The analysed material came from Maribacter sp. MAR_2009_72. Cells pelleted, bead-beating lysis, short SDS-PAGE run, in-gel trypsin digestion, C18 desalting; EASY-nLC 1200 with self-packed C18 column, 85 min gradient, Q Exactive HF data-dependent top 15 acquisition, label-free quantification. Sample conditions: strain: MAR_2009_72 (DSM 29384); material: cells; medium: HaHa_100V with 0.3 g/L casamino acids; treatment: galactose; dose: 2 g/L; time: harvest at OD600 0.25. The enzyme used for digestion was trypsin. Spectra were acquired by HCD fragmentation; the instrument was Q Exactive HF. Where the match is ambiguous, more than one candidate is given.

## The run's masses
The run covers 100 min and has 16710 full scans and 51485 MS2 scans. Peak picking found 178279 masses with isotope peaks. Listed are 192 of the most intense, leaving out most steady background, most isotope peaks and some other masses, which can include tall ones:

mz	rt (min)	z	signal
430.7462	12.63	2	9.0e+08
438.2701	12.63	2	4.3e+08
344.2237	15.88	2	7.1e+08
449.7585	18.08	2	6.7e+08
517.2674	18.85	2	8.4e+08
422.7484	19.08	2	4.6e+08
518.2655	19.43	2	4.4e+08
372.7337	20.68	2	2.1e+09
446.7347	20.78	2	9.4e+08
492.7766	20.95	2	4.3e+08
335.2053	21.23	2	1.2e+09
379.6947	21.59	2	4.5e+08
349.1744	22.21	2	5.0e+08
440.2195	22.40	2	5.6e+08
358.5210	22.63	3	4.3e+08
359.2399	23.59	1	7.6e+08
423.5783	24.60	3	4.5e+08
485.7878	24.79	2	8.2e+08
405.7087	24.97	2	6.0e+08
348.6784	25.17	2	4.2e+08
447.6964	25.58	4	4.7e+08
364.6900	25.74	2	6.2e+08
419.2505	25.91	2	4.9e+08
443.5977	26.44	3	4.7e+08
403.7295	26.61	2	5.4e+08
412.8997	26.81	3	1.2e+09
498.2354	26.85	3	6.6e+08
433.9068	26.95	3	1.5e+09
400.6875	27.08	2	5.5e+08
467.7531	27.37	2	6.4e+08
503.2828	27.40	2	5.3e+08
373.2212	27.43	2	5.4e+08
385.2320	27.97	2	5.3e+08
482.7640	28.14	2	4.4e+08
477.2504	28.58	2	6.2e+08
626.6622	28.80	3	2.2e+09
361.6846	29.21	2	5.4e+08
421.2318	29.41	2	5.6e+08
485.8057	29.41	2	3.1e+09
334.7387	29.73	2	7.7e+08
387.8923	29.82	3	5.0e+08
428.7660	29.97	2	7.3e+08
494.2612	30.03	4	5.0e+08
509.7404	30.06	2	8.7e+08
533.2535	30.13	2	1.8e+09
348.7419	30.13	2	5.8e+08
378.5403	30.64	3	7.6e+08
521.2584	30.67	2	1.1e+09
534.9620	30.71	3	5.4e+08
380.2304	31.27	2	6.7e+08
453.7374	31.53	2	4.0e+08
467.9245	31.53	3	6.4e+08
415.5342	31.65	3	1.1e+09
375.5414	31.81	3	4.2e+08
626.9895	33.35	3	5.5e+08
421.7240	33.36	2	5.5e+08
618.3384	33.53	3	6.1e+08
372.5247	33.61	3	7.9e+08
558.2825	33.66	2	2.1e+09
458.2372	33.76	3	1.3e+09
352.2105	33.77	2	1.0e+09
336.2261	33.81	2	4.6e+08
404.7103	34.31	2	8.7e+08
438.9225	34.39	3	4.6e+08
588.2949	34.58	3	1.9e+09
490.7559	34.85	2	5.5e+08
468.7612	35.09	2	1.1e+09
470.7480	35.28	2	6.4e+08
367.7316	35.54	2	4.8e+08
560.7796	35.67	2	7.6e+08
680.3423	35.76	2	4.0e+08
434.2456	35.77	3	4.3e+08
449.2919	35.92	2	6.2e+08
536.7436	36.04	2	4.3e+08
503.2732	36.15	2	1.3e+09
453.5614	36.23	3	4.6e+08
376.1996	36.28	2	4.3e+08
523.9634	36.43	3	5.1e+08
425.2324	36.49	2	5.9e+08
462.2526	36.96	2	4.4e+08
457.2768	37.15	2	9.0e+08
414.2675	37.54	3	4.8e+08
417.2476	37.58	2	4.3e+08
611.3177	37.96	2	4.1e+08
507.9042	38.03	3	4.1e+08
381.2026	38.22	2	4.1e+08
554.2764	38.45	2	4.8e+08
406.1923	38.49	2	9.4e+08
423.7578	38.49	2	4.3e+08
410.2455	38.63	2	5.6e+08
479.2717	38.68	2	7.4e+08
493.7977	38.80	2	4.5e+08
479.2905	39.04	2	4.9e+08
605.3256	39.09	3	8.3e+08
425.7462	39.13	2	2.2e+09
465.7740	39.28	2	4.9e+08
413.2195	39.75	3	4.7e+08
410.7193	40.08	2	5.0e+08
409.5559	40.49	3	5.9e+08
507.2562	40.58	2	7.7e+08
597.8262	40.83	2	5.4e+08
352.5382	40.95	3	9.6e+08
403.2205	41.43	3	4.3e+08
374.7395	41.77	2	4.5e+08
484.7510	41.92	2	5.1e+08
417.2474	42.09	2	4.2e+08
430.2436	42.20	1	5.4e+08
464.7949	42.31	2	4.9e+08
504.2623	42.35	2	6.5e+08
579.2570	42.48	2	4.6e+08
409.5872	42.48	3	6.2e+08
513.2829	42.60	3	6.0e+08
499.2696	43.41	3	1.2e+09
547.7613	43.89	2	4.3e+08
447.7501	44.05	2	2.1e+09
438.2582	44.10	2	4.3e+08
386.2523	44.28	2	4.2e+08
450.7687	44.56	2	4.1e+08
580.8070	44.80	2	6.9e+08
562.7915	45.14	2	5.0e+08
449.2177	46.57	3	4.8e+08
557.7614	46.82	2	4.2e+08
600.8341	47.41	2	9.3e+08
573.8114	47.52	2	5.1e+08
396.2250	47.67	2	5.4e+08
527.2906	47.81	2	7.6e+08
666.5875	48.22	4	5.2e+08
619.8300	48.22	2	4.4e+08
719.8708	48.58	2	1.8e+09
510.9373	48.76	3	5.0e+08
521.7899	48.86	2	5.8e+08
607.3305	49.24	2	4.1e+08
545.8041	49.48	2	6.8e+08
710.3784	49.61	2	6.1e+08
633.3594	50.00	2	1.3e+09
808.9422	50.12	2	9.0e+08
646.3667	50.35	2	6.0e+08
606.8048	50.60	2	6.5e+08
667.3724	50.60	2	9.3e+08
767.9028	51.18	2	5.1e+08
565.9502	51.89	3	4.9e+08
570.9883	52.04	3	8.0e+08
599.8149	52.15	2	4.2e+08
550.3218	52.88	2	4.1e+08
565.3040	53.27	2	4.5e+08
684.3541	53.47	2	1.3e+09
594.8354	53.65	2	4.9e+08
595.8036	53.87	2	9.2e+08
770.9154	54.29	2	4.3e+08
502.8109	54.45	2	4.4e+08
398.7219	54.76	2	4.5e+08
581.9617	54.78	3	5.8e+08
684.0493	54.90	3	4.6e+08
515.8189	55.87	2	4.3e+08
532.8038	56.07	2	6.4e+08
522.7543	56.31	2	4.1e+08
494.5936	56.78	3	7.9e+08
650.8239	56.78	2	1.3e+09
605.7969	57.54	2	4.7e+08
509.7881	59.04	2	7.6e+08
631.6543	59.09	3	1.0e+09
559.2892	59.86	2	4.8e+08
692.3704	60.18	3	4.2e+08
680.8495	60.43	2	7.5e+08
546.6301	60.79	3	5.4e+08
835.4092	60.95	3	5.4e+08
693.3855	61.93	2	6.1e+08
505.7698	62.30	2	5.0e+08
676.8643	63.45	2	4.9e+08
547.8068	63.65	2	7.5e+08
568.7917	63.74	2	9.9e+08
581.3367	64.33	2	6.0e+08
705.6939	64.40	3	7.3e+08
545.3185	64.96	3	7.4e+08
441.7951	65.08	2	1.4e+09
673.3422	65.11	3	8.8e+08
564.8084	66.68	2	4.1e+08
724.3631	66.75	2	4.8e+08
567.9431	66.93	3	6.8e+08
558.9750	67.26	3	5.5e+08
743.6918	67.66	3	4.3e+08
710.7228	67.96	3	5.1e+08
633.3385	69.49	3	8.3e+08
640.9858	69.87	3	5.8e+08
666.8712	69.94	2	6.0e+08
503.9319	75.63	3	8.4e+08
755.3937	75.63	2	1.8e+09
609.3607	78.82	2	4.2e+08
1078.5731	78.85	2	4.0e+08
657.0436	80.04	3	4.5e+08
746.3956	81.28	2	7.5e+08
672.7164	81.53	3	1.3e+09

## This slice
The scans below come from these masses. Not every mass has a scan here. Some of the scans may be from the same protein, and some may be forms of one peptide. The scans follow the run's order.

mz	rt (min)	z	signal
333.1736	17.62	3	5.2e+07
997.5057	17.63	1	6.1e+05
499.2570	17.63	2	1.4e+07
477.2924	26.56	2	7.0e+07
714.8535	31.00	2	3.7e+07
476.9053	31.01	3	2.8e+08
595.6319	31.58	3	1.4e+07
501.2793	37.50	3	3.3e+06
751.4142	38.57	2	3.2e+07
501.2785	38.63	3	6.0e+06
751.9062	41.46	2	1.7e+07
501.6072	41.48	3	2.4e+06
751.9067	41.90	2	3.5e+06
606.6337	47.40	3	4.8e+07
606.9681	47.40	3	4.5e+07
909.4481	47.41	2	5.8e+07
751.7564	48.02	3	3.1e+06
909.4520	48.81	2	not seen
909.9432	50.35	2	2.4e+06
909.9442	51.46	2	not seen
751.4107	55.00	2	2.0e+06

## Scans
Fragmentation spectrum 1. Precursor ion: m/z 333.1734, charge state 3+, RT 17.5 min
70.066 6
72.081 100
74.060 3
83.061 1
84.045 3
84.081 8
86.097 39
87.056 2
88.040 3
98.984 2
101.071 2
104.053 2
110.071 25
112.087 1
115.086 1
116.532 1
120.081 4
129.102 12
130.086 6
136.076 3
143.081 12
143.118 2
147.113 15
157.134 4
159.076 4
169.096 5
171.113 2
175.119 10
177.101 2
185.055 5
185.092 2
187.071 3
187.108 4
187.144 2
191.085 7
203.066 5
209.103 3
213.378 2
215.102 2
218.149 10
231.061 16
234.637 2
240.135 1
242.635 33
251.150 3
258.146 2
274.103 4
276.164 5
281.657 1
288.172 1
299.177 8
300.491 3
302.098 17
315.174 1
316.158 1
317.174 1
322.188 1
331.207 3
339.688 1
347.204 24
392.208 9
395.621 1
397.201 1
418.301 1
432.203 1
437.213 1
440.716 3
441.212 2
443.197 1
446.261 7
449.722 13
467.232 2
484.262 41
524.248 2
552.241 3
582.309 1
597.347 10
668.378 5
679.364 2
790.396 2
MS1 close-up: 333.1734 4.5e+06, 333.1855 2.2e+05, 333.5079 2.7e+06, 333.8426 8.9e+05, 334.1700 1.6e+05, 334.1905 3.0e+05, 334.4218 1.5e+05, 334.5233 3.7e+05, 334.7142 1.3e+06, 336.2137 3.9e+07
Annotated peaks:
y1 +R 175.12
y2 +T 276.16
y3 +A 347.20
y4 +H 484.26
y4²⁺ 242.64
y5 +L 597.35
y5²⁺ 299.18
y6 +A 668.38
y7²⁺ +D 392.21
y8²⁺ +D 449.72
b2 +VD 215.10
y4-NH3 467.23
y8-H2O²⁺ 440.72
y8-NH3²⁺ 441.21
a2 187.11
int(DA-CO) 159.08
int(DA) 187.07
int(DD-CO) 203.07
int(HA) 209.10
int(DD) 231.06
int(LH) 251.15
int(DDA) 302.10
int(ALH) 322.19
int(DALH) 437.21
V immonium 72.08
T immonium 74.06
L/I immonium 86.10
D immonium 88.04
H immonium 110.07
R-NH3 immonium 112.09
Top hit: VDDALHATR
Estimated confidence: 99%
Alternatives: none close
Source protein: Chaperonin GroEL (groEL, A0ABY0TZC6, Maribacter dokdonensis)

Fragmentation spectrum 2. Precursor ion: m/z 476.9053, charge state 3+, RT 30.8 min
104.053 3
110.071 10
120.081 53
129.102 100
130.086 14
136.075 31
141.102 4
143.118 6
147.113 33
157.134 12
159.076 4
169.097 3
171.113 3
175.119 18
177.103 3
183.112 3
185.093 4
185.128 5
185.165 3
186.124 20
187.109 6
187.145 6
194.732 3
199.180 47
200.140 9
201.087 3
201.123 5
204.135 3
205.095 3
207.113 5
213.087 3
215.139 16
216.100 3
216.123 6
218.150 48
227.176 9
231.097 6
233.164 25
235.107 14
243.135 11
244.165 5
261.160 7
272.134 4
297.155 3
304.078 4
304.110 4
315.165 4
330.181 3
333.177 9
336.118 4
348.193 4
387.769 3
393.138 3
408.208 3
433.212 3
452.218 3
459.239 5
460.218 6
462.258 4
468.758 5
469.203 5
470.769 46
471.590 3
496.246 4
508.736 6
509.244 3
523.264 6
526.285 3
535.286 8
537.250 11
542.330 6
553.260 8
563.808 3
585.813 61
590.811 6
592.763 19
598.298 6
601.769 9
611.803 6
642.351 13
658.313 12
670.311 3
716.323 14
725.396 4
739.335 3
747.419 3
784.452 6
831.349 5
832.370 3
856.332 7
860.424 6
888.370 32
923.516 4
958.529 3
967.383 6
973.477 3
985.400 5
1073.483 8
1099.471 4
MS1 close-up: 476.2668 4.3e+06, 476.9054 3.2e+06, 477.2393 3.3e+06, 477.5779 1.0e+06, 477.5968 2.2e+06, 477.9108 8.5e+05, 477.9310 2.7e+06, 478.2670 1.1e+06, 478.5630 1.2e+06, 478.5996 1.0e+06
Annotated peaks:
y1 +K 147.11
y2 +A 218.15
y3 +D 333.18
y4 +Y 496.25
y5 +G 553.26
y6 +Y 716.32
y7 +D 831.35
y8 +G 888.37
y9²⁺ +K 508.74
y10 +G 1073.48
y10²⁺ 537.25
y11²⁺ +E 601.77
y12²⁺ +L 658.31
b2 +IL 227.18
y1-H2O 129.10
y1-NH3 130.09
y2-H2O 200.14
y2-NH3 201.12
y3-H2O 315.17
y11-H2O²⁺ 592.76
b7-H2O²⁺ 348.19
a2 199.18
int(GDY) 336.12
int(GDYG) 393.14
Y immonium 136.08
Top hit: ILEGKGDYGYDAK
Estimated confidence: 99%
Alternatives: none close
Source protein: Chaperonin GroEL (groEL, A0ABY0TZC6, Maribacter dokdonensis)

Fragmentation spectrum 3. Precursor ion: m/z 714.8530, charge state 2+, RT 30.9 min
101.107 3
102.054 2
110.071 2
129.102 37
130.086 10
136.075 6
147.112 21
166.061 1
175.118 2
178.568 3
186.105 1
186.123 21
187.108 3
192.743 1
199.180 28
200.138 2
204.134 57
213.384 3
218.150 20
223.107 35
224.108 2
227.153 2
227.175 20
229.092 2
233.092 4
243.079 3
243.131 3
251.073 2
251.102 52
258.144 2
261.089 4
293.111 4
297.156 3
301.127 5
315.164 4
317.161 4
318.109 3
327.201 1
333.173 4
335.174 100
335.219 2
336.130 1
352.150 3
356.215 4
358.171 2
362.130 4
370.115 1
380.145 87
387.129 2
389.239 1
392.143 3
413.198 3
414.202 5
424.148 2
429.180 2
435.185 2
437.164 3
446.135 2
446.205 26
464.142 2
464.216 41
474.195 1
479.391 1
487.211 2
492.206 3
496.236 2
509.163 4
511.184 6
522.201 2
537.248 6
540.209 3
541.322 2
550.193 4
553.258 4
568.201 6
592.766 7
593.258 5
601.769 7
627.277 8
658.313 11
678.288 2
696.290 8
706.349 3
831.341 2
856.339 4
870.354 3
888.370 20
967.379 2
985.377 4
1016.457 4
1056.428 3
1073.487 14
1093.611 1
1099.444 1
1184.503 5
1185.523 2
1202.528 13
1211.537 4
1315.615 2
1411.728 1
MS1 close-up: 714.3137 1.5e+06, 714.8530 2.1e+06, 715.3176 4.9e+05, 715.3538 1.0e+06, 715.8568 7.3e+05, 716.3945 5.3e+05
The same neutral mass as scan 2, at another charge and at about the same time. Shared peaks include that scan's y4, y5, y7, y8, y10, y10²⁺, y11²⁺ and y12²⁺.
Annotated peaks:
y1 +K 147.11
y2 +A 218.15
y3 +D 333.17
y4 +Y 496.24
y5 +G 553.26
y7 +DY 831.34
y8 +G 888.37
y9 +K 1016.46
y10 +G 1073.49
y10²⁺ 537.25
y11 +E 1202.53
y11²⁺ 601.77
y12 +L 1315.62
y12²⁺ 658.31
b2 +IL 227.18
b3 +E 356.22
b11 1211.54
y1-H2O 129.10
y1-NH3 130.09
y2-H2O 200.14
y3-H2O 315.16
y8-H2O 870.35
y11-H2O 1184.50
y11-H2O²⁺ 592.77
y11-NH3²⁺ 593.26
a2 199.18
prec-NH3²⁺ 706.35
int(GKGD) 358.17
K immonium 101.11
E immonium 102.05
Y immonium 136.08
Top hit: ILEGKGDYGYDAK
Estimated confidence: 99%
Alternatives: none close
Source protein: Chaperonin GroEL (groEL, A0ABY0TZC6, Maribacter dokdonensis)

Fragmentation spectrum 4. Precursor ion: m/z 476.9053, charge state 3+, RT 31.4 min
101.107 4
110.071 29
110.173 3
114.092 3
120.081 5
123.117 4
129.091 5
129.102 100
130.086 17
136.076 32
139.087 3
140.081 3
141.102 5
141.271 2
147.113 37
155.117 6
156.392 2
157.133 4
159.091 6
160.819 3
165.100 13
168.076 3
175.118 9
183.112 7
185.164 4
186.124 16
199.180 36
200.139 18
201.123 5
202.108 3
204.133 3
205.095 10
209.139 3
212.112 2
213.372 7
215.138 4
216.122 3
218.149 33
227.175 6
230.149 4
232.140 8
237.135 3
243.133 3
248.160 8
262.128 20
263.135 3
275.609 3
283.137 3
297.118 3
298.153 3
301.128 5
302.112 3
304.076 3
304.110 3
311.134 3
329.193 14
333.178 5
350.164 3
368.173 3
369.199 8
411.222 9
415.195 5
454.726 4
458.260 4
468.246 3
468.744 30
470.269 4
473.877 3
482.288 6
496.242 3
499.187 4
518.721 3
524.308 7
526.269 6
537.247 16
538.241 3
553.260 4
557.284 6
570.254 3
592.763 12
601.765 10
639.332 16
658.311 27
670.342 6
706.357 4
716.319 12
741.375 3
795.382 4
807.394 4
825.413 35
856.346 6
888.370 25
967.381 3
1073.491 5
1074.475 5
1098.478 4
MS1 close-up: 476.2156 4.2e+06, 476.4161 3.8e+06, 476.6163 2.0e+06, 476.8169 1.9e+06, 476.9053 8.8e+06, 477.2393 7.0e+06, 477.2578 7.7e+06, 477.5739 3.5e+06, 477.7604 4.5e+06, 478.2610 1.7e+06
Same precursor as scan 2. Recurring here: that scan's y4, y5, y6, y8, y10, y10²⁺, y11²⁺ and y12²⁺.
Annotated peaks:
y1 +K 147.11
y2 +A 218.15
y3 +D 333.18
y4 +Y 496.24
y5 +G 553.26
y6 +Y 716.32
y8 +GD 888.37
y10 +GK 1073.49
y10²⁺ 537.25
y11²⁺ +E 601.77
y12²⁺ +L 658.31
b2 +IL 227.18
y1-H2O 129.10
y1-NH3 130.09
y2-H2O 200.14
y2-NH3 201.12
y11-H2O²⁺ 592.76
b5-NH3 524.31
a2 199.18
K immonium 101.11
Y immonium 136.08
Top hit: ILEGKGDYGYDAK
Estimated confidence: 99%
Alternatives: none close
Source protein: Chaperonin GroEL (groEL, A0ABY0TZC6, Maribacter dokdonensis)

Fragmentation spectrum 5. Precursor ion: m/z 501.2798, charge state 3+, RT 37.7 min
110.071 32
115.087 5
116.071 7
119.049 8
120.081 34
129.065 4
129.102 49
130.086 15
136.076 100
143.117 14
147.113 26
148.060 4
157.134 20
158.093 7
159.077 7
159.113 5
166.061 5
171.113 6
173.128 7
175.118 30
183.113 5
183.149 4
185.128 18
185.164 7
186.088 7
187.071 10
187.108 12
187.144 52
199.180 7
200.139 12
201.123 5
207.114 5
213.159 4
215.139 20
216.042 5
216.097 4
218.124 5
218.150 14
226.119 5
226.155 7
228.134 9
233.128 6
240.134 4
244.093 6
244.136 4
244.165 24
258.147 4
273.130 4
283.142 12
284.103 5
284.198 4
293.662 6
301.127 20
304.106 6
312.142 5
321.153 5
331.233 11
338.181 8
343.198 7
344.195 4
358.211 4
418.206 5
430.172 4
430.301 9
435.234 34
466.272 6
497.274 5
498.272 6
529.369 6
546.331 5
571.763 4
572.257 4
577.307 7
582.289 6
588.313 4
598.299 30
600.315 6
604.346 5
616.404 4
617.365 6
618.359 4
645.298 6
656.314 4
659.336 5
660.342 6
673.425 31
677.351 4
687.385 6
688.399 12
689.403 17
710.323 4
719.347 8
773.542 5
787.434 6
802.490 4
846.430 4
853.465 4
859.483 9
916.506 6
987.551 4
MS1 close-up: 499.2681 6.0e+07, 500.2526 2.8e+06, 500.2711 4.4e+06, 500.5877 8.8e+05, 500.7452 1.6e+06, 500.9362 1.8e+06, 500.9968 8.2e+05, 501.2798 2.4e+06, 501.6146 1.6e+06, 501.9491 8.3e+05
Annotated peaks:
y1 +K 147.11
y2 +A 218.15
y3 +I 331.23
y4 +V 430.30
y5 +V 529.37
y6 +S 616.40
y7 +G 673.43
y9 +GE 859.48
y10 +G 916.51
y11 +A 987.55
b2 +TI 215.14
y1-H2O 129.10
y1-NH3 130.09
y2-H2O 200.14
y2-NH3 201.12
b5-H2O 497.27
a2 187.14
int(AGG) 186.09
int(GGE) 244.09
int(VIA) 284.20
int(GSVV) 343.20
Top hit: TIVSNAGGEGSVVIAK
Estimated confidence: 99%
Alternatives: none close
Source protein: Chaperonin GroEL (groEL, A0ABY0TZC6, Maribacter dokdonensis)

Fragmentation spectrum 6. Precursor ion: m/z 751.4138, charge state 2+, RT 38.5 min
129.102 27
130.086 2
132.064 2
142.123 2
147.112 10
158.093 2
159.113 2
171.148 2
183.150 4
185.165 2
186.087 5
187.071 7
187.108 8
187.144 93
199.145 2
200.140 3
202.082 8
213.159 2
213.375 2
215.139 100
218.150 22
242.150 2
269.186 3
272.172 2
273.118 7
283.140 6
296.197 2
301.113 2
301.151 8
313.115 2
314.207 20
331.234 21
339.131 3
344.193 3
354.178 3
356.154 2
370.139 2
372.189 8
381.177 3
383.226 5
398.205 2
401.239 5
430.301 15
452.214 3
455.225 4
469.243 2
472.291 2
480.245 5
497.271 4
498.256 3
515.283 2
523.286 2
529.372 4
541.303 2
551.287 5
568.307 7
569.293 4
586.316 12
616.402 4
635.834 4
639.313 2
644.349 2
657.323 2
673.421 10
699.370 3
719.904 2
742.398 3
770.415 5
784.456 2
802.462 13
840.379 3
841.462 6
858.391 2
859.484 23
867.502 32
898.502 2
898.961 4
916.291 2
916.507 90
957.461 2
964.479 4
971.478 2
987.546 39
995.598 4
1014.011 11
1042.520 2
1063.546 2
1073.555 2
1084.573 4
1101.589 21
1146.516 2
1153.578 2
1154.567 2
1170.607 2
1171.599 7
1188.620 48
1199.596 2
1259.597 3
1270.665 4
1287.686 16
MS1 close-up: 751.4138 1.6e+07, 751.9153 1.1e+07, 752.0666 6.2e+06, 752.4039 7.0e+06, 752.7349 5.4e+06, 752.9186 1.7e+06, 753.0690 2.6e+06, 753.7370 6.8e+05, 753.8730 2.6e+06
The same neutral mass as scan 5, at another charge. Shared peaks include that scan's y3, y4, y5, y6, y7, y9, y10 and y11.
Annotated peaks:
y1 +K 147.11
y2 +A 218.15
y3 +I 331.23
y4 +V 430.30
y5 +V 529.37
y6 +S 616.40
y7 +G 673.42
y8 +E 802.46
y9 +G 859.48
y10 +G 916.51
y11 +A 987.55
y12 +N 1101.59
y13 +S 1188.62
y14 +V 1287.69
y14²⁺ 644.35
b2 +TI 215.14
b3 +V 314.21
b4 +S 401.24
b5 +N 515.28
b6 +A 586.32
b13 1171.60
y1-H2O 129.10
y1-NH3 130.09
y2-H2O 200.14
y8-H2O 784.46
y10-H2O 898.50
y13-H2O 1170.61
y14-NH3 1270.67
y14-NH3²⁺ 635.83
b3-H2O 296.20
b4-H2O 383.23
b5-H2O 497.27
b5-NH3 498.26
b6-H2O 568.31
b6-NH3 569.29
b13-H2O 1153.58
b13-NH3 1154.57
a2 187.14
int(NA-CO) 158.09
int(VS-CO) 159.11
int(VV-CO) 171.15
int(IV-CO) 185.17
int(NA) 186.09
int(GE) 187.07
int(VS) 187.11
int(VV) 199.15
int(SN) 202.08
int(IV) 213.16
int(SNA) 273.12
int(VSN-H2O) 283.14
int(GGEG) 301.11
int(VSN) 301.15
int(VSNA) 372.19
Top hit: TIVSNAGGEGSVVIAK
Estimated confidence: 99%
Alternatives: none close
Source protein: Chaperonin GroEL (groEL, A0ABY0TZC6, Maribacter dokdonensis)
Probably co-isolated: KVVMDAGDSENLKPGQIVTPR (3+, m/z 752.06): y2 272.17, y4 472.29, y8 867.50, y9 995.60, b12 1259.60

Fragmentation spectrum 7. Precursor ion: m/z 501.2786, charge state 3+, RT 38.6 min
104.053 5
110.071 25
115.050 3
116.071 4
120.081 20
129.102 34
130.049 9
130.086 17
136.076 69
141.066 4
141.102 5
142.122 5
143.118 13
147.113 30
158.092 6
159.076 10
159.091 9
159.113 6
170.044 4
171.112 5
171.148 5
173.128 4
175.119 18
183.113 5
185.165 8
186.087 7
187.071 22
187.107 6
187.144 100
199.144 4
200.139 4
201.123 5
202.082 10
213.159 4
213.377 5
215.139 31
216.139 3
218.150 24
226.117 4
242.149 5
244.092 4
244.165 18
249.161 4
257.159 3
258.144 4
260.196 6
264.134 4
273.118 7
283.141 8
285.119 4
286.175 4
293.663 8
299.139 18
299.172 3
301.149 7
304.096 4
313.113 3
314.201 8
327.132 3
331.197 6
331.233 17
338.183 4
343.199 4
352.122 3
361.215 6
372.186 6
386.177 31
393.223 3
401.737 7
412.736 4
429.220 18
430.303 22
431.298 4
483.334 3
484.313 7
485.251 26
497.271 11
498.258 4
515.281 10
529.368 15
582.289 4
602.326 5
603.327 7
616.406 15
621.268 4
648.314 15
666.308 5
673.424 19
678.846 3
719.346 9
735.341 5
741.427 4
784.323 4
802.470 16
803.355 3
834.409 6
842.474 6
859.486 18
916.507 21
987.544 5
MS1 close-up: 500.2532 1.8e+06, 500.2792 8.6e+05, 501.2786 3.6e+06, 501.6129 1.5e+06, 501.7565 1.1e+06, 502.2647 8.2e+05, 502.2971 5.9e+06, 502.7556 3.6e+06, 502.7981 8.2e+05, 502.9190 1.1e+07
Same neutral mass as scan 6, in a different charge state and at about the same time. Recurring here: scan 6's y4, y5, y6, y7, y8, y9, y10 and y11.
Annotated peaks:
y1 +K 147.11
y2 +A 218.15
y3 +I 331.23
y4 +V 430.30
y5 +V 529.37
y6 +S 616.41
y7 +G 673.42
y8 +E 802.47
y8²⁺ 401.74
y9 +G 859.49
y10 +G 916.51
y11 +A 987.54
b2 +TI 215.14
b5 +VSN 515.28
y1-H2O 129.10
y1-NH3 130.09
y2-H2O 200.14
y2-NH3 201.12
y8-NH3²⁺ 393.22
b5-H2O 497.27
b5-NH3 498.26
a2 187.14
int(AGG) 186.09
int(GGE) 244.09
int(SNA) 273.12
int(VSN-H2O) 283.14
int(SVV) 286.18
int(VSN) 301.15
int(GSVV) 343.20
int(VSNA) 372.19
Top hit: TIVSNAGGEGSVVIAK
Estimated confidence: 99%
Alternatives: none close
Source protein: Chaperonin GroEL (groEL, A0ABY0TZC6, Maribacter dokdonensis)

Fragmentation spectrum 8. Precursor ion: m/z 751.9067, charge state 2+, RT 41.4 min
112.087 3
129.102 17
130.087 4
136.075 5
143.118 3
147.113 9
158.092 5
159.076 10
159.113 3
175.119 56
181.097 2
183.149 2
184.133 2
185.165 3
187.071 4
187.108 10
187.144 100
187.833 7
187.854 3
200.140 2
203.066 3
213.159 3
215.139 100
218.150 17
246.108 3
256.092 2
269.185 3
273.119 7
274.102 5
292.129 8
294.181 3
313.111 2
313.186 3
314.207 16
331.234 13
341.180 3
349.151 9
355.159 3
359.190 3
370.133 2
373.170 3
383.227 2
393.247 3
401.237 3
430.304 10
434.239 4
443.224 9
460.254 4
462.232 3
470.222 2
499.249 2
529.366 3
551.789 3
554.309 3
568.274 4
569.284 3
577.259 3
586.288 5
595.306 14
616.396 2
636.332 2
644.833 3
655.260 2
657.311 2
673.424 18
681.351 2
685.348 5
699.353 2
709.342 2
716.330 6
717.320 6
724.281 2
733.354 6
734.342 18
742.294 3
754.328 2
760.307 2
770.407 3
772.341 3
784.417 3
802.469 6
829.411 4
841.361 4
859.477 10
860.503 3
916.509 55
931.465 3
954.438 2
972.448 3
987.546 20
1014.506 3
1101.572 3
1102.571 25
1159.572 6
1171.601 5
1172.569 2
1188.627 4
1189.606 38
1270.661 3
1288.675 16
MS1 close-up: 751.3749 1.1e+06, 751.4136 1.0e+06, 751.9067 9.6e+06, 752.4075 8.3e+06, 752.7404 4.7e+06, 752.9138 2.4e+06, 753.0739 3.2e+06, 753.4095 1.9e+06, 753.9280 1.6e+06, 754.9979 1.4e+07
Relative to scan 5, the neutral mass is about 0.98 Da heavier. Recurring here: scan 5's y1, y2, y3, y4, y5, y7, y10 and y11.
Annotated peaks:
y1 +K 147.11
y2 +A 218.15
y3 +I 331.23
y4 +V 430.30
y5 +V 529.37
y7 +GS 673.42
y8 +E 802.47
y10 +GG 916.51
y11 +A 987.55
y12 +N[Deamidated] 1102.57
y12²⁺ 551.79
y13 +S 1189.61
y13²⁺ 595.31
y14 +V 1288.68
b2 +TI 215.14
b3 +V 314.21
b4 +S 401.24
b13 1172.57
y1-H2O 129.10
y1-NH3 130.09
y2-H2O 200.14
y13-H2O 1171.60
y14-H2O 1270.66
y14-NH3²⁺ 636.33
b4-H2O 383.23
a2 187.14
int(N[Deamidated]A-CO) 159.08
int(VS-CO) 159.11
int(IV-CO) 185.17
int(N[Deamidated]A) 187.07
int(VS) 187.11
int(SN[Deamidated]) 203.07
int(IV) 213.16
int(SN[Deamidated]A-H2O) 256.09
int(SN[Deamidated]A) 274.10
int(VSN[Deamidated]A) 373.17
Top hit: TIVSN[Deamidated]AGGEGSVVIAK
Estimated confidence: 99%
Alternatives: none close
Source protein: Chaperonin GroEL (groEL, A0ABY0TZC6, Maribacter dokdonensis)

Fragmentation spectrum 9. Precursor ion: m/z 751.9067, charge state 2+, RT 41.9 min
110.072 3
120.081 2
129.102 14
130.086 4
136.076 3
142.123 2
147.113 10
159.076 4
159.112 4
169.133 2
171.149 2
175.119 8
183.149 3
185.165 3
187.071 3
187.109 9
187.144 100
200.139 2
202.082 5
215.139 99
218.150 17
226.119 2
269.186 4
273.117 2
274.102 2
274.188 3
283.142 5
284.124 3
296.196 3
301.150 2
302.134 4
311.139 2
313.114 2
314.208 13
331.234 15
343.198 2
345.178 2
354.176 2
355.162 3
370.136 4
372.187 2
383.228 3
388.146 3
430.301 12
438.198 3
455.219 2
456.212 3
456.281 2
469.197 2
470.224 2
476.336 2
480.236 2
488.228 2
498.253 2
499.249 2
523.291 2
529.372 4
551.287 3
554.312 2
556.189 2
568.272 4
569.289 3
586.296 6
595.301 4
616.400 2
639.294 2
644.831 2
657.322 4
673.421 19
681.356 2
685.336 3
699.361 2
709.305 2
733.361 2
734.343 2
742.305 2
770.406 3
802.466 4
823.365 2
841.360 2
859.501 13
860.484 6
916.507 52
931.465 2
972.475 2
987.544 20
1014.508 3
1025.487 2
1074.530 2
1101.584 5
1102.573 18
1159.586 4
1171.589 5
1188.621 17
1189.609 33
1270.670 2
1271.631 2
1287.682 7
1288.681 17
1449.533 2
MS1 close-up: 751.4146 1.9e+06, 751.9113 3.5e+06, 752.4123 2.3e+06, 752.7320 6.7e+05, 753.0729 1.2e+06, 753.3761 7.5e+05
The same precursor as scan 8. Shared peaks include scan 8's y7, y8, y10, y11, y12, y13, y13²⁺ and y14.
Annotated peaks:
y1 +K 147.11
y2 +A 218.15
y3 +I 331.23
y4 +V 430.30
y5 +V 529.37
y6 +S 616.40
y7 +G 673.42
y8 +E 802.47
y9 +G 859.50
y10 +G 916.51
y11 +A 987.54
y12 +N[Deamidated] 1102.57
y13 +S 1189.61
y13²⁺ 595.30
y14 +V 1288.68
y14²⁺ 644.83
b2 +TI 215.14
b3 +V 314.21
y1-H2O 129.10
y1-NH3 130.09
y2-H2O 200.14
y13-H2O 1171.59
y13-H2O²⁺ 586.30
y14-H2O 1270.67
y14-NH3 1271.63
b3-H2O 296.20
b4-H2O 383.23
b5-H2O 498.25
b6-H2O 569.29
a2 187.14
int(N[Deamidated]A-CO) 159.08
int(VS-CO) 159.11
int(N[Deamidated]A) 187.07
int(VS) 187.11
int(SN[Deamidated]A) 274.10
int(VSN[Deamidated]-H2O) 284.12
int(VSN[Deamidated]) 302.13
int(GSVV) 343.20
Top hit: TIVSN[Deamidated]AGGEGSVVIAK
Estimated confidence: 99%
Alternatives: none close
Source protein: Chaperonin GroEL (groEL, A0ABY0TZC6, Maribacter dokdonensis)

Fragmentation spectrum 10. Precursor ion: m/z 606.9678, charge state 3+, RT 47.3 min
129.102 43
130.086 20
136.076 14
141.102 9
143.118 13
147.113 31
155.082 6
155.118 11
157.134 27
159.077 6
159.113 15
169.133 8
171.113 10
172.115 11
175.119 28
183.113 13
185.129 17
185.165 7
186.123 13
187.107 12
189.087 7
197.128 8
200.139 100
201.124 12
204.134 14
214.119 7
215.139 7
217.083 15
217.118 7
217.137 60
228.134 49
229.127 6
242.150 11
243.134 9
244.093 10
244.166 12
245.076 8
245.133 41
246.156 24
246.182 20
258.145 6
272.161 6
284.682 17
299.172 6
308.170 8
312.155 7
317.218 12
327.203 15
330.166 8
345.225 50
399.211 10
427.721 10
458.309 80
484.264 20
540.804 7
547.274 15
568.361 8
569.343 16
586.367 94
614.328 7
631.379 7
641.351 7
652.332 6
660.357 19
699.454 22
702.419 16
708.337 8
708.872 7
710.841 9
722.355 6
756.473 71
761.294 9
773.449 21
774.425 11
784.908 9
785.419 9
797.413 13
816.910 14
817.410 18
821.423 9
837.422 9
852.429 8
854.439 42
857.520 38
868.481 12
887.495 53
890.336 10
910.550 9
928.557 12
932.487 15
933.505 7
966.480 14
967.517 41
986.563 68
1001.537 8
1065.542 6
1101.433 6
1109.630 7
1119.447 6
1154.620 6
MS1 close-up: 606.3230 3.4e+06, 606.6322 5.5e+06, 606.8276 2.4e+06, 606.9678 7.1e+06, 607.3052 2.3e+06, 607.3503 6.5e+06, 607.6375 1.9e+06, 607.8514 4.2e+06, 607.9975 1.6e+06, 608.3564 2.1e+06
Annotated peaks:
y1 +R 175.12
y2 +A 246.16
y3 +V 345.23
y4 +I 458.31
y5 +Q 586.37
y6 +L 699.45
y7 +G 756.47
y8 +T 857.52
y9 +A 928.56
b2 +VS 187.11
b7 761.29
b8 +E 890.34
b11 +ATG 1119.45
y2-NH3 229.13
y5-NH3 569.34
y9-H2O 910.55
y11-H2O 1154.62
b11-H2O 1101.43
a2 159.11
int(TGL) 272.16
int(GLQ) 299.17
Top hit: VSTDNEDEATGLQIVAR picked at isotope +1
Estimated confidence: 99%
Alternatives: none close
Source protein: Chaperonin GroEL (groEL, A0ABY0TZC6, Maribacter dokdonensis)

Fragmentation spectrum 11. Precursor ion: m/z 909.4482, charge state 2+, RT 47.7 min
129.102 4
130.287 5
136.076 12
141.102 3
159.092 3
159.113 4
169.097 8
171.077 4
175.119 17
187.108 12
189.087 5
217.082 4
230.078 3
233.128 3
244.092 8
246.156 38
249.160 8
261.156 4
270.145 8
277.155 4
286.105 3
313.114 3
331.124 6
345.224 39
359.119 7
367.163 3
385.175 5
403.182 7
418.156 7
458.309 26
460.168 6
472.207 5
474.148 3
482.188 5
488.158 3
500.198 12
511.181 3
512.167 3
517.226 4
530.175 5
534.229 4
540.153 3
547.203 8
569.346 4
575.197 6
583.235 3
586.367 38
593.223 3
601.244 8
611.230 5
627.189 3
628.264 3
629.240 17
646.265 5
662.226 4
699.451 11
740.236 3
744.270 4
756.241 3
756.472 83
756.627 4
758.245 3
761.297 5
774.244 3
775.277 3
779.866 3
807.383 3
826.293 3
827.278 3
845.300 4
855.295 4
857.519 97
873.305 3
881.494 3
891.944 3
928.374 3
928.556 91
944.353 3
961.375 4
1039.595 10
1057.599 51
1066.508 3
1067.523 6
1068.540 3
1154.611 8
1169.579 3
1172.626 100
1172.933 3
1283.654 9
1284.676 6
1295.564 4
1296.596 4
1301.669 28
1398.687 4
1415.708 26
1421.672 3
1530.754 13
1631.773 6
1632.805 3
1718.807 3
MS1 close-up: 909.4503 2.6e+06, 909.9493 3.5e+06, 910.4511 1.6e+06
Annotated peaks:
y1 +R 175.12
y2 +A 246.16
y3 +V 345.22
y4 +I 458.31
y5 +Q 586.37
y6 +L 699.45
y7 +G 756.47
y8 +T 857.52
y9 +A 928.56
y10 +E 1057.60
y11 +D 1172.63
y12 +E 1301.67
y13 +N 1415.71
y15 +TD 1631.77
y16 +S 1718.81
b2 +VS 187.11
b4 +TD 403.18
b5 +N 517.23
b6 +E 646.27
b7 +D 761.30
b9 +EA 961.38
y5-NH3 569.35
y10-H2O 1039.60
y11-H2O 1154.61
y12-H2O 1283.65
y13-NH3 1398.69
b2-H2O 169.10
b3-H2O 270.15
b4-H2O 385.18
b5-NH3 500.20
b6-NH3 629.24
b7-NH3 744.27
b8-NH3 873.31
b9-NH3 944.35
a2 159.11
int(ST-H2O) 171.08
int(ST) 189.09
int(TD) 217.08
int(DN) 230.08
int(NE) 244.09
int(TDN-H2O) 313.11
int(TDN) 331.12
int(DNE) 359.12
int(STDN) 418.16
int(TDNE) 460.17
int(DNED) 474.15
int(NEDE) 488.16
Top hit: VSTDNEDEATGLQIVAR
Estimated confidence: 99%
Alternatives: none close
Source protein: Chaperonin GroEL (groEL, A0ABY0TZC6, Maribacter dokdonensis)

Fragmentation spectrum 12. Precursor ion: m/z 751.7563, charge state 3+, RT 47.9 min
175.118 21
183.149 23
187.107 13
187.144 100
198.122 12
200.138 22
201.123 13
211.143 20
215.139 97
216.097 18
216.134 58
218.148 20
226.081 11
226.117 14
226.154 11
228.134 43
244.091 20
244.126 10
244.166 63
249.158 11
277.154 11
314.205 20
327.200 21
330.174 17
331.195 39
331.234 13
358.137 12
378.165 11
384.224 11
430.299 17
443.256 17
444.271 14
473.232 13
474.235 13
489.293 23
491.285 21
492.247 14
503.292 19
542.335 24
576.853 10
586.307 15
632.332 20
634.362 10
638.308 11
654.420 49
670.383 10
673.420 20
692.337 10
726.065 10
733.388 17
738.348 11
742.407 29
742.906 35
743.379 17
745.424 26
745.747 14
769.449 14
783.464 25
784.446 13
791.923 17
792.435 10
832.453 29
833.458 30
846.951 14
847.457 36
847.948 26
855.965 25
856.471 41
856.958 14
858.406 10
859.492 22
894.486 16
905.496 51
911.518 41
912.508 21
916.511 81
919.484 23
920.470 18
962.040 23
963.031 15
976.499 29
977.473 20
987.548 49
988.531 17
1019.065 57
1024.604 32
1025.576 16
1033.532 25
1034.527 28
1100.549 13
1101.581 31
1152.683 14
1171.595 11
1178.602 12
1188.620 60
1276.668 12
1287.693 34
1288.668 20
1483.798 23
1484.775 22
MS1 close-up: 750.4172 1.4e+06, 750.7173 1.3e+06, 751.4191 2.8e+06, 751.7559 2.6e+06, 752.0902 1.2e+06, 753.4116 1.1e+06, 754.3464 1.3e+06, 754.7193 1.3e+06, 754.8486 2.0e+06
Annotated peaks:
y2 +AK 218.15
y3 +I 331.23
y4 +V 430.30
y7 +GSV 673.42
y9 +GE 859.49
y10 +G 916.51
y11 +A 987.55
y12 +N 1101.58
y13 +S 1188.62
y14 +V 1287.69
y2-H2O 200.14
y2-NH3 201.12
y3-NH3 314.21
y8-H2O 784.45
y13-NH3 1171.60
y13-NH3²⁺ 586.31
y16-H2O 1483.80
y16-NH3 1484.78
y16-H2O²⁺ 742.41
y16-NH3²⁺ 742.91
y21-H2O²⁺ 1025.58
prec-H2O³⁺ 745.42
prec-NH3³⁺ 745.75
int(GGE-H2O) 226.08
int(GGE) 244.09
Top hit: AIEAPLRTIVSNAGGEGSVVIAK picked at isotope +1
Estimated confidence: 90%
Alternatives: none close
Source protein: Chaperonin GroEL (groEL, A0ABY0TZC6, Maribacter dokdonensis)

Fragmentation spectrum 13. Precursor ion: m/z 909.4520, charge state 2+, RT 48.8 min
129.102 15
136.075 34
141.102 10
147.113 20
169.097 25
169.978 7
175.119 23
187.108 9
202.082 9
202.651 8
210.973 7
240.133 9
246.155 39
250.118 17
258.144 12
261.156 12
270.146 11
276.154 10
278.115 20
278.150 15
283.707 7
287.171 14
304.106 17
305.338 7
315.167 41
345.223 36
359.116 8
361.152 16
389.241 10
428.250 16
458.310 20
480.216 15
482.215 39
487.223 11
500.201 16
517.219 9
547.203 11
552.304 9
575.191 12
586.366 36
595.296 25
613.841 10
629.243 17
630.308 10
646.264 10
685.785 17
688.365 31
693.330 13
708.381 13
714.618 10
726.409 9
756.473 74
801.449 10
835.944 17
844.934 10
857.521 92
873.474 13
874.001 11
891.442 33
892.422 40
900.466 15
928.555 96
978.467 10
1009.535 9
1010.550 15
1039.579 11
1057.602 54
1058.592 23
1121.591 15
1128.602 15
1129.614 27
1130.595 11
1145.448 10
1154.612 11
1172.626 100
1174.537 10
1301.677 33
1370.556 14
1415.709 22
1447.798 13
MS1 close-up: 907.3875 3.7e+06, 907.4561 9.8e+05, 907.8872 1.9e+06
Same precursor as scan 11. Recurring here: that scan's y5, y7, y8, y9, y10, y11, y12 and y13.
Annotated peaks:
y1 +R 175.12
y2 +A 246.16
y3 +V 345.22
y4 +I 458.31
y5 +Q 586.37
y7 +GL 756.47
y8 +T 857.52
y9 +A 928.56
y10 +E 1057.60
y11 +D 1172.63
y12 +E 1301.68
y13 +N 1415.71
b2 +VS 187.11
b5 +TDN 517.22
b6 +E 646.26
y10-H2O 1039.58
y11-H2O 1154.61
b2-H2O 169.10
b3-H2O 270.15
b5-NH3 500.20
b6-NH3 629.24
int(DNE) 359.12
Top hit: VSTDNEDEATGLQIVAR
Estimated confidence: 99%
Alternatives: none close
Source protein: Chaperonin GroEL (groEL, A0ABY0TZC6, Maribacter dokdonensis)

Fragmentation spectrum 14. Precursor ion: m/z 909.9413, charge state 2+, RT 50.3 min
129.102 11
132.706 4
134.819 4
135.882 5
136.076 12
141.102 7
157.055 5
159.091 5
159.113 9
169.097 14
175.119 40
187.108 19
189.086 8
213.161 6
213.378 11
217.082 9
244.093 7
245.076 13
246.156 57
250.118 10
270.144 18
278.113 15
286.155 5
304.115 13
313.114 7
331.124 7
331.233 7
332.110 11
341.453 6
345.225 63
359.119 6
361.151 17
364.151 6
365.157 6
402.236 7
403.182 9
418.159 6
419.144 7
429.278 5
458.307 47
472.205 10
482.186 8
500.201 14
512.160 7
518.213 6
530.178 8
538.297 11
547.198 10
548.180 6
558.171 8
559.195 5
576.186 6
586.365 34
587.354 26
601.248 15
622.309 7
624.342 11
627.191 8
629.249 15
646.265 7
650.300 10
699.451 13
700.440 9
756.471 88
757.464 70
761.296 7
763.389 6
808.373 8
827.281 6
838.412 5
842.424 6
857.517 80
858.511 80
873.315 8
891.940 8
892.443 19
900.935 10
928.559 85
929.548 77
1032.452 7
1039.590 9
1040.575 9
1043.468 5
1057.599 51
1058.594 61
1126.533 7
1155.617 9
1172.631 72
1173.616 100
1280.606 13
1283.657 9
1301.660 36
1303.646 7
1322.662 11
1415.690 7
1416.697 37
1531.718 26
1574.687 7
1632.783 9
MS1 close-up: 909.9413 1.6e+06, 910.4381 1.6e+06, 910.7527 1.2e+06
Against scan 13, this peptide measures about 0.98 Da heavier. The peaks in common include that scan's y4, y5, y7, y8, y9, y10, y11 and y12. Shifted by that mass: scan 13's y13 to 1416.70.
Annotated peaks:
y1 +R 175.12
y2 +A 246.16
y3 +V 345.23
y4 +I 458.31
y5 +Q 586.37
y6 +L 699.45
y7 +G 756.47
y8 +T 857.52
y9 +A 928.56
y10 +E 1057.60
y11 +D 1172.63
y12 +E 1301.66
y13 +N[Deamidated] 1416.70
y14 +D 1531.72
y15 +T 1632.78
b2 +VS 187.11
b4 +TD 403.18
b5 +N[Deamidated] 518.21
y10-H2O 1039.59
y10-NH3 1040.58
y12-H2O 1283.66
y15-NH3²⁺ 808.37
b2-H2O 169.10
b3-H2O 270.14
b5-H2O 500.20
b6-H2O 629.25
b8-H2O 873.32
a2 159.11
prec-H2O²⁺ 900.94
int(ST) 189.09
int(IV) 213.16
int(TD) 217.08
int(N[Deamidated]E) 245.08
int(STD) 304.12
int(TDN[Deamidated]) 332.11
y10 iso1 1058.59
Top hit: VSTDN[Deamidated]EDEATGLQIVAR
Estimated confidence: 98%
Alternatives: none close
Source protein: Chaperonin GroEL (groEL, A0ABY0TZC6, Maribacter dokdonensis)

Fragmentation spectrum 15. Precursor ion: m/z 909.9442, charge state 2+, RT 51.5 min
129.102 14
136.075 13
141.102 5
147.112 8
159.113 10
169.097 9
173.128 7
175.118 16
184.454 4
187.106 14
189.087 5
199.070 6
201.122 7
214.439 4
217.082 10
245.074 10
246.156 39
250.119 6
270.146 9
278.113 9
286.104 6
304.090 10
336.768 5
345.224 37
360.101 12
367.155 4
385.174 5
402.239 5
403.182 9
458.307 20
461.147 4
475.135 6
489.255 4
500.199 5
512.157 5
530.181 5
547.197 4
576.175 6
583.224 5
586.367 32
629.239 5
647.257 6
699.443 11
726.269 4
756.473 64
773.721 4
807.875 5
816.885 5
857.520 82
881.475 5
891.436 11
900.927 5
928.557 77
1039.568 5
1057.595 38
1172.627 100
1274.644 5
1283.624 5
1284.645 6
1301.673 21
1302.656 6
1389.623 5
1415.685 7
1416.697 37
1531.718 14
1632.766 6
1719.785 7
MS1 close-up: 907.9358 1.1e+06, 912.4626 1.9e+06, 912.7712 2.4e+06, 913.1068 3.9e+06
The same precursor as scan 14. Shared peaks include scan 14's y8, y9, y10, y11, y12, y13, y14 and y15.
Annotated peaks:
y1 +R 175.12
y2 +A 246.16
y3 +V 345.22
y4 +I 458.31
y5 +Q 586.37
y6 +L 699.44
y7 +G 756.47
y8 +T 857.52
y9 +A 928.56
y10 +E 1057.60
y11 +D 1172.63
y12 +E 1301.67
y13 +N[Deamidated] 1416.70
y14 +D 1531.72
y15 +T 1632.77
y15²⁺ 816.89
y16 +S 1719.79
b2 +VS 187.11
b4 +TD 403.18
b6 +N[Deamidated]E 647.26
y12-NH3 1284.65
y15-H2O²⁺ 807.88
b2-H2O 169.10
b3-H2O 270.15
b4-H2O 385.17
b5-H2O 500.20
b6-H2O 629.24
a2 159.11
prec-H2O²⁺ 900.93
int(ST) 189.09
int(TD-H2O) 199.07
int(TD) 217.08
int(N[Deamidated]E) 245.07
int(DN[Deamidated]E) 360.10
Top hit: VSTDN[Deamidated]EDEATGLQIVAR
Estimated confidence: 98%
Alternatives: none close
Source protein: Chaperonin GroEL (groEL, A0ABY0TZC6, Maribacter dokdonensis)

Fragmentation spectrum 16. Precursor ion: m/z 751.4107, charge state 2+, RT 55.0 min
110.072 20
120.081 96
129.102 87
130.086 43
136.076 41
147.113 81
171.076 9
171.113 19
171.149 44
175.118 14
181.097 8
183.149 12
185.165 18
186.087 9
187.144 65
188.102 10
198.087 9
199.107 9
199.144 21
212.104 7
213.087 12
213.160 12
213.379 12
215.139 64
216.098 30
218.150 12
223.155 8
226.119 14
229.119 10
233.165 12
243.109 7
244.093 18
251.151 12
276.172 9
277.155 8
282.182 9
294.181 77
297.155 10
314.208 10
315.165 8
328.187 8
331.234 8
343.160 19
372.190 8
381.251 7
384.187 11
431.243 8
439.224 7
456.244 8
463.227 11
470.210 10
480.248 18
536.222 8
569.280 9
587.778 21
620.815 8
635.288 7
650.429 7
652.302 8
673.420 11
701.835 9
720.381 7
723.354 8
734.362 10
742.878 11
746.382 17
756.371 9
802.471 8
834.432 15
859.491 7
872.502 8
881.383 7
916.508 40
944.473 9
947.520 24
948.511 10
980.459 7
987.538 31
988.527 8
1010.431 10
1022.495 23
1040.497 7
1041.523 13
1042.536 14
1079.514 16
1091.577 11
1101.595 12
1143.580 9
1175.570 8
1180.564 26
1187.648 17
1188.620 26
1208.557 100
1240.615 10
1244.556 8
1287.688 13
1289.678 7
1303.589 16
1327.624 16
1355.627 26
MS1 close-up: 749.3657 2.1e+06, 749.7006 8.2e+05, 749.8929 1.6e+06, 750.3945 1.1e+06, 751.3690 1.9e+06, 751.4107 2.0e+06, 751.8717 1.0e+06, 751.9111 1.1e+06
Same precursor as scan 6, but 16 min later. The peaks in common include that scan's y7, y8, y9, y10, y11, y12, y13 and y14.
Annotated peaks:
y1 +K 147.11
y2 +A 218.15
y3 +I 331.23
y7 673.42
y8 +E 802.47
y9 +G 859.49
y10 +G 916.51
y11 +A 987.54
y12 +N 1101.60
y13 +S 1188.62
y14 +V 1287.69
b2 +TI 215.14
b3 +V 314.21
y1-H2O 129.10
y1-NH3 130.09
a2 187.14
int(AGG) 186.09
int(NAG) 243.11
int(GGE) 244.09
int(VSNA) 372.19
Top hit: TIVSNAGGEGSVVIAK
Estimated confidence: 90%
Alternatives: none close
Source protein: Chaperonin GroEL (groEL, A0ABY0TZC6, Maribacter dokdonensis)

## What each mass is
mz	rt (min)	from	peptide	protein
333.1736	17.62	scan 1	VDDALHATR	groEL
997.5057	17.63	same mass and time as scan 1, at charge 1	VDDALHATR	groEL
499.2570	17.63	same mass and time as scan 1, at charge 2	VDDALHATR	groEL
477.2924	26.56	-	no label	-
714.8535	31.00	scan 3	ILEGKGDYGYDAK	groEL
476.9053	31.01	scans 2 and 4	ILEGKGDYGYDAK	groEL
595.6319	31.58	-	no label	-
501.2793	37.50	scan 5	TIVSNAGGEGSVVIAK	groEL
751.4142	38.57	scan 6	TIVSNAGGEGSVVIAK	groEL
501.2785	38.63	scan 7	TIVSNAGGEGSVVIAK	groEL
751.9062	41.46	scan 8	TIVSN[Deamidated]AGGEGSVVIAK	groEL
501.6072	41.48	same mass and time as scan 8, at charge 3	TIVSN[Deamidated]AGGEGSVVIAK	groEL
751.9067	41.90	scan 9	TIVSN[Deamidated]AGGEGSVVIAK	groEL
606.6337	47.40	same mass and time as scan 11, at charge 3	VSTDNEDEATGLQIVAR	groEL
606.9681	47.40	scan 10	VSTDNEDEATGLQIVAR picked at isotope +1	groEL
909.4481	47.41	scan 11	VSTDNEDEATGLQIVAR	groEL
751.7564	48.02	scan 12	AIEAPLRTIVSNAGGEGSVVIAK picked at isotope +1	groEL
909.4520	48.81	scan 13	VSTDNEDEATGLQIVAR	groEL
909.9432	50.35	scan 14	VSTDN[Deamidated]EDEATGLQIVAR	groEL
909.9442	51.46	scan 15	VSTDN[Deamidated]EDEATGLQIVAR	groEL
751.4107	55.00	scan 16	TIVSNAGGEGSVVIAK	groEL

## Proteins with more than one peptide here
- Scans 1, 2, 3, 4, 5, 6, 7, 8, 9, 10, 11, 12, 13, 14, 15 and 16: 5 peptides of Chaperonin GroEL (groEL, A0ABY0TZC6, Maribacter dokdonensis). These scans cover residues 396-404 and 429-481 of its 544 residues.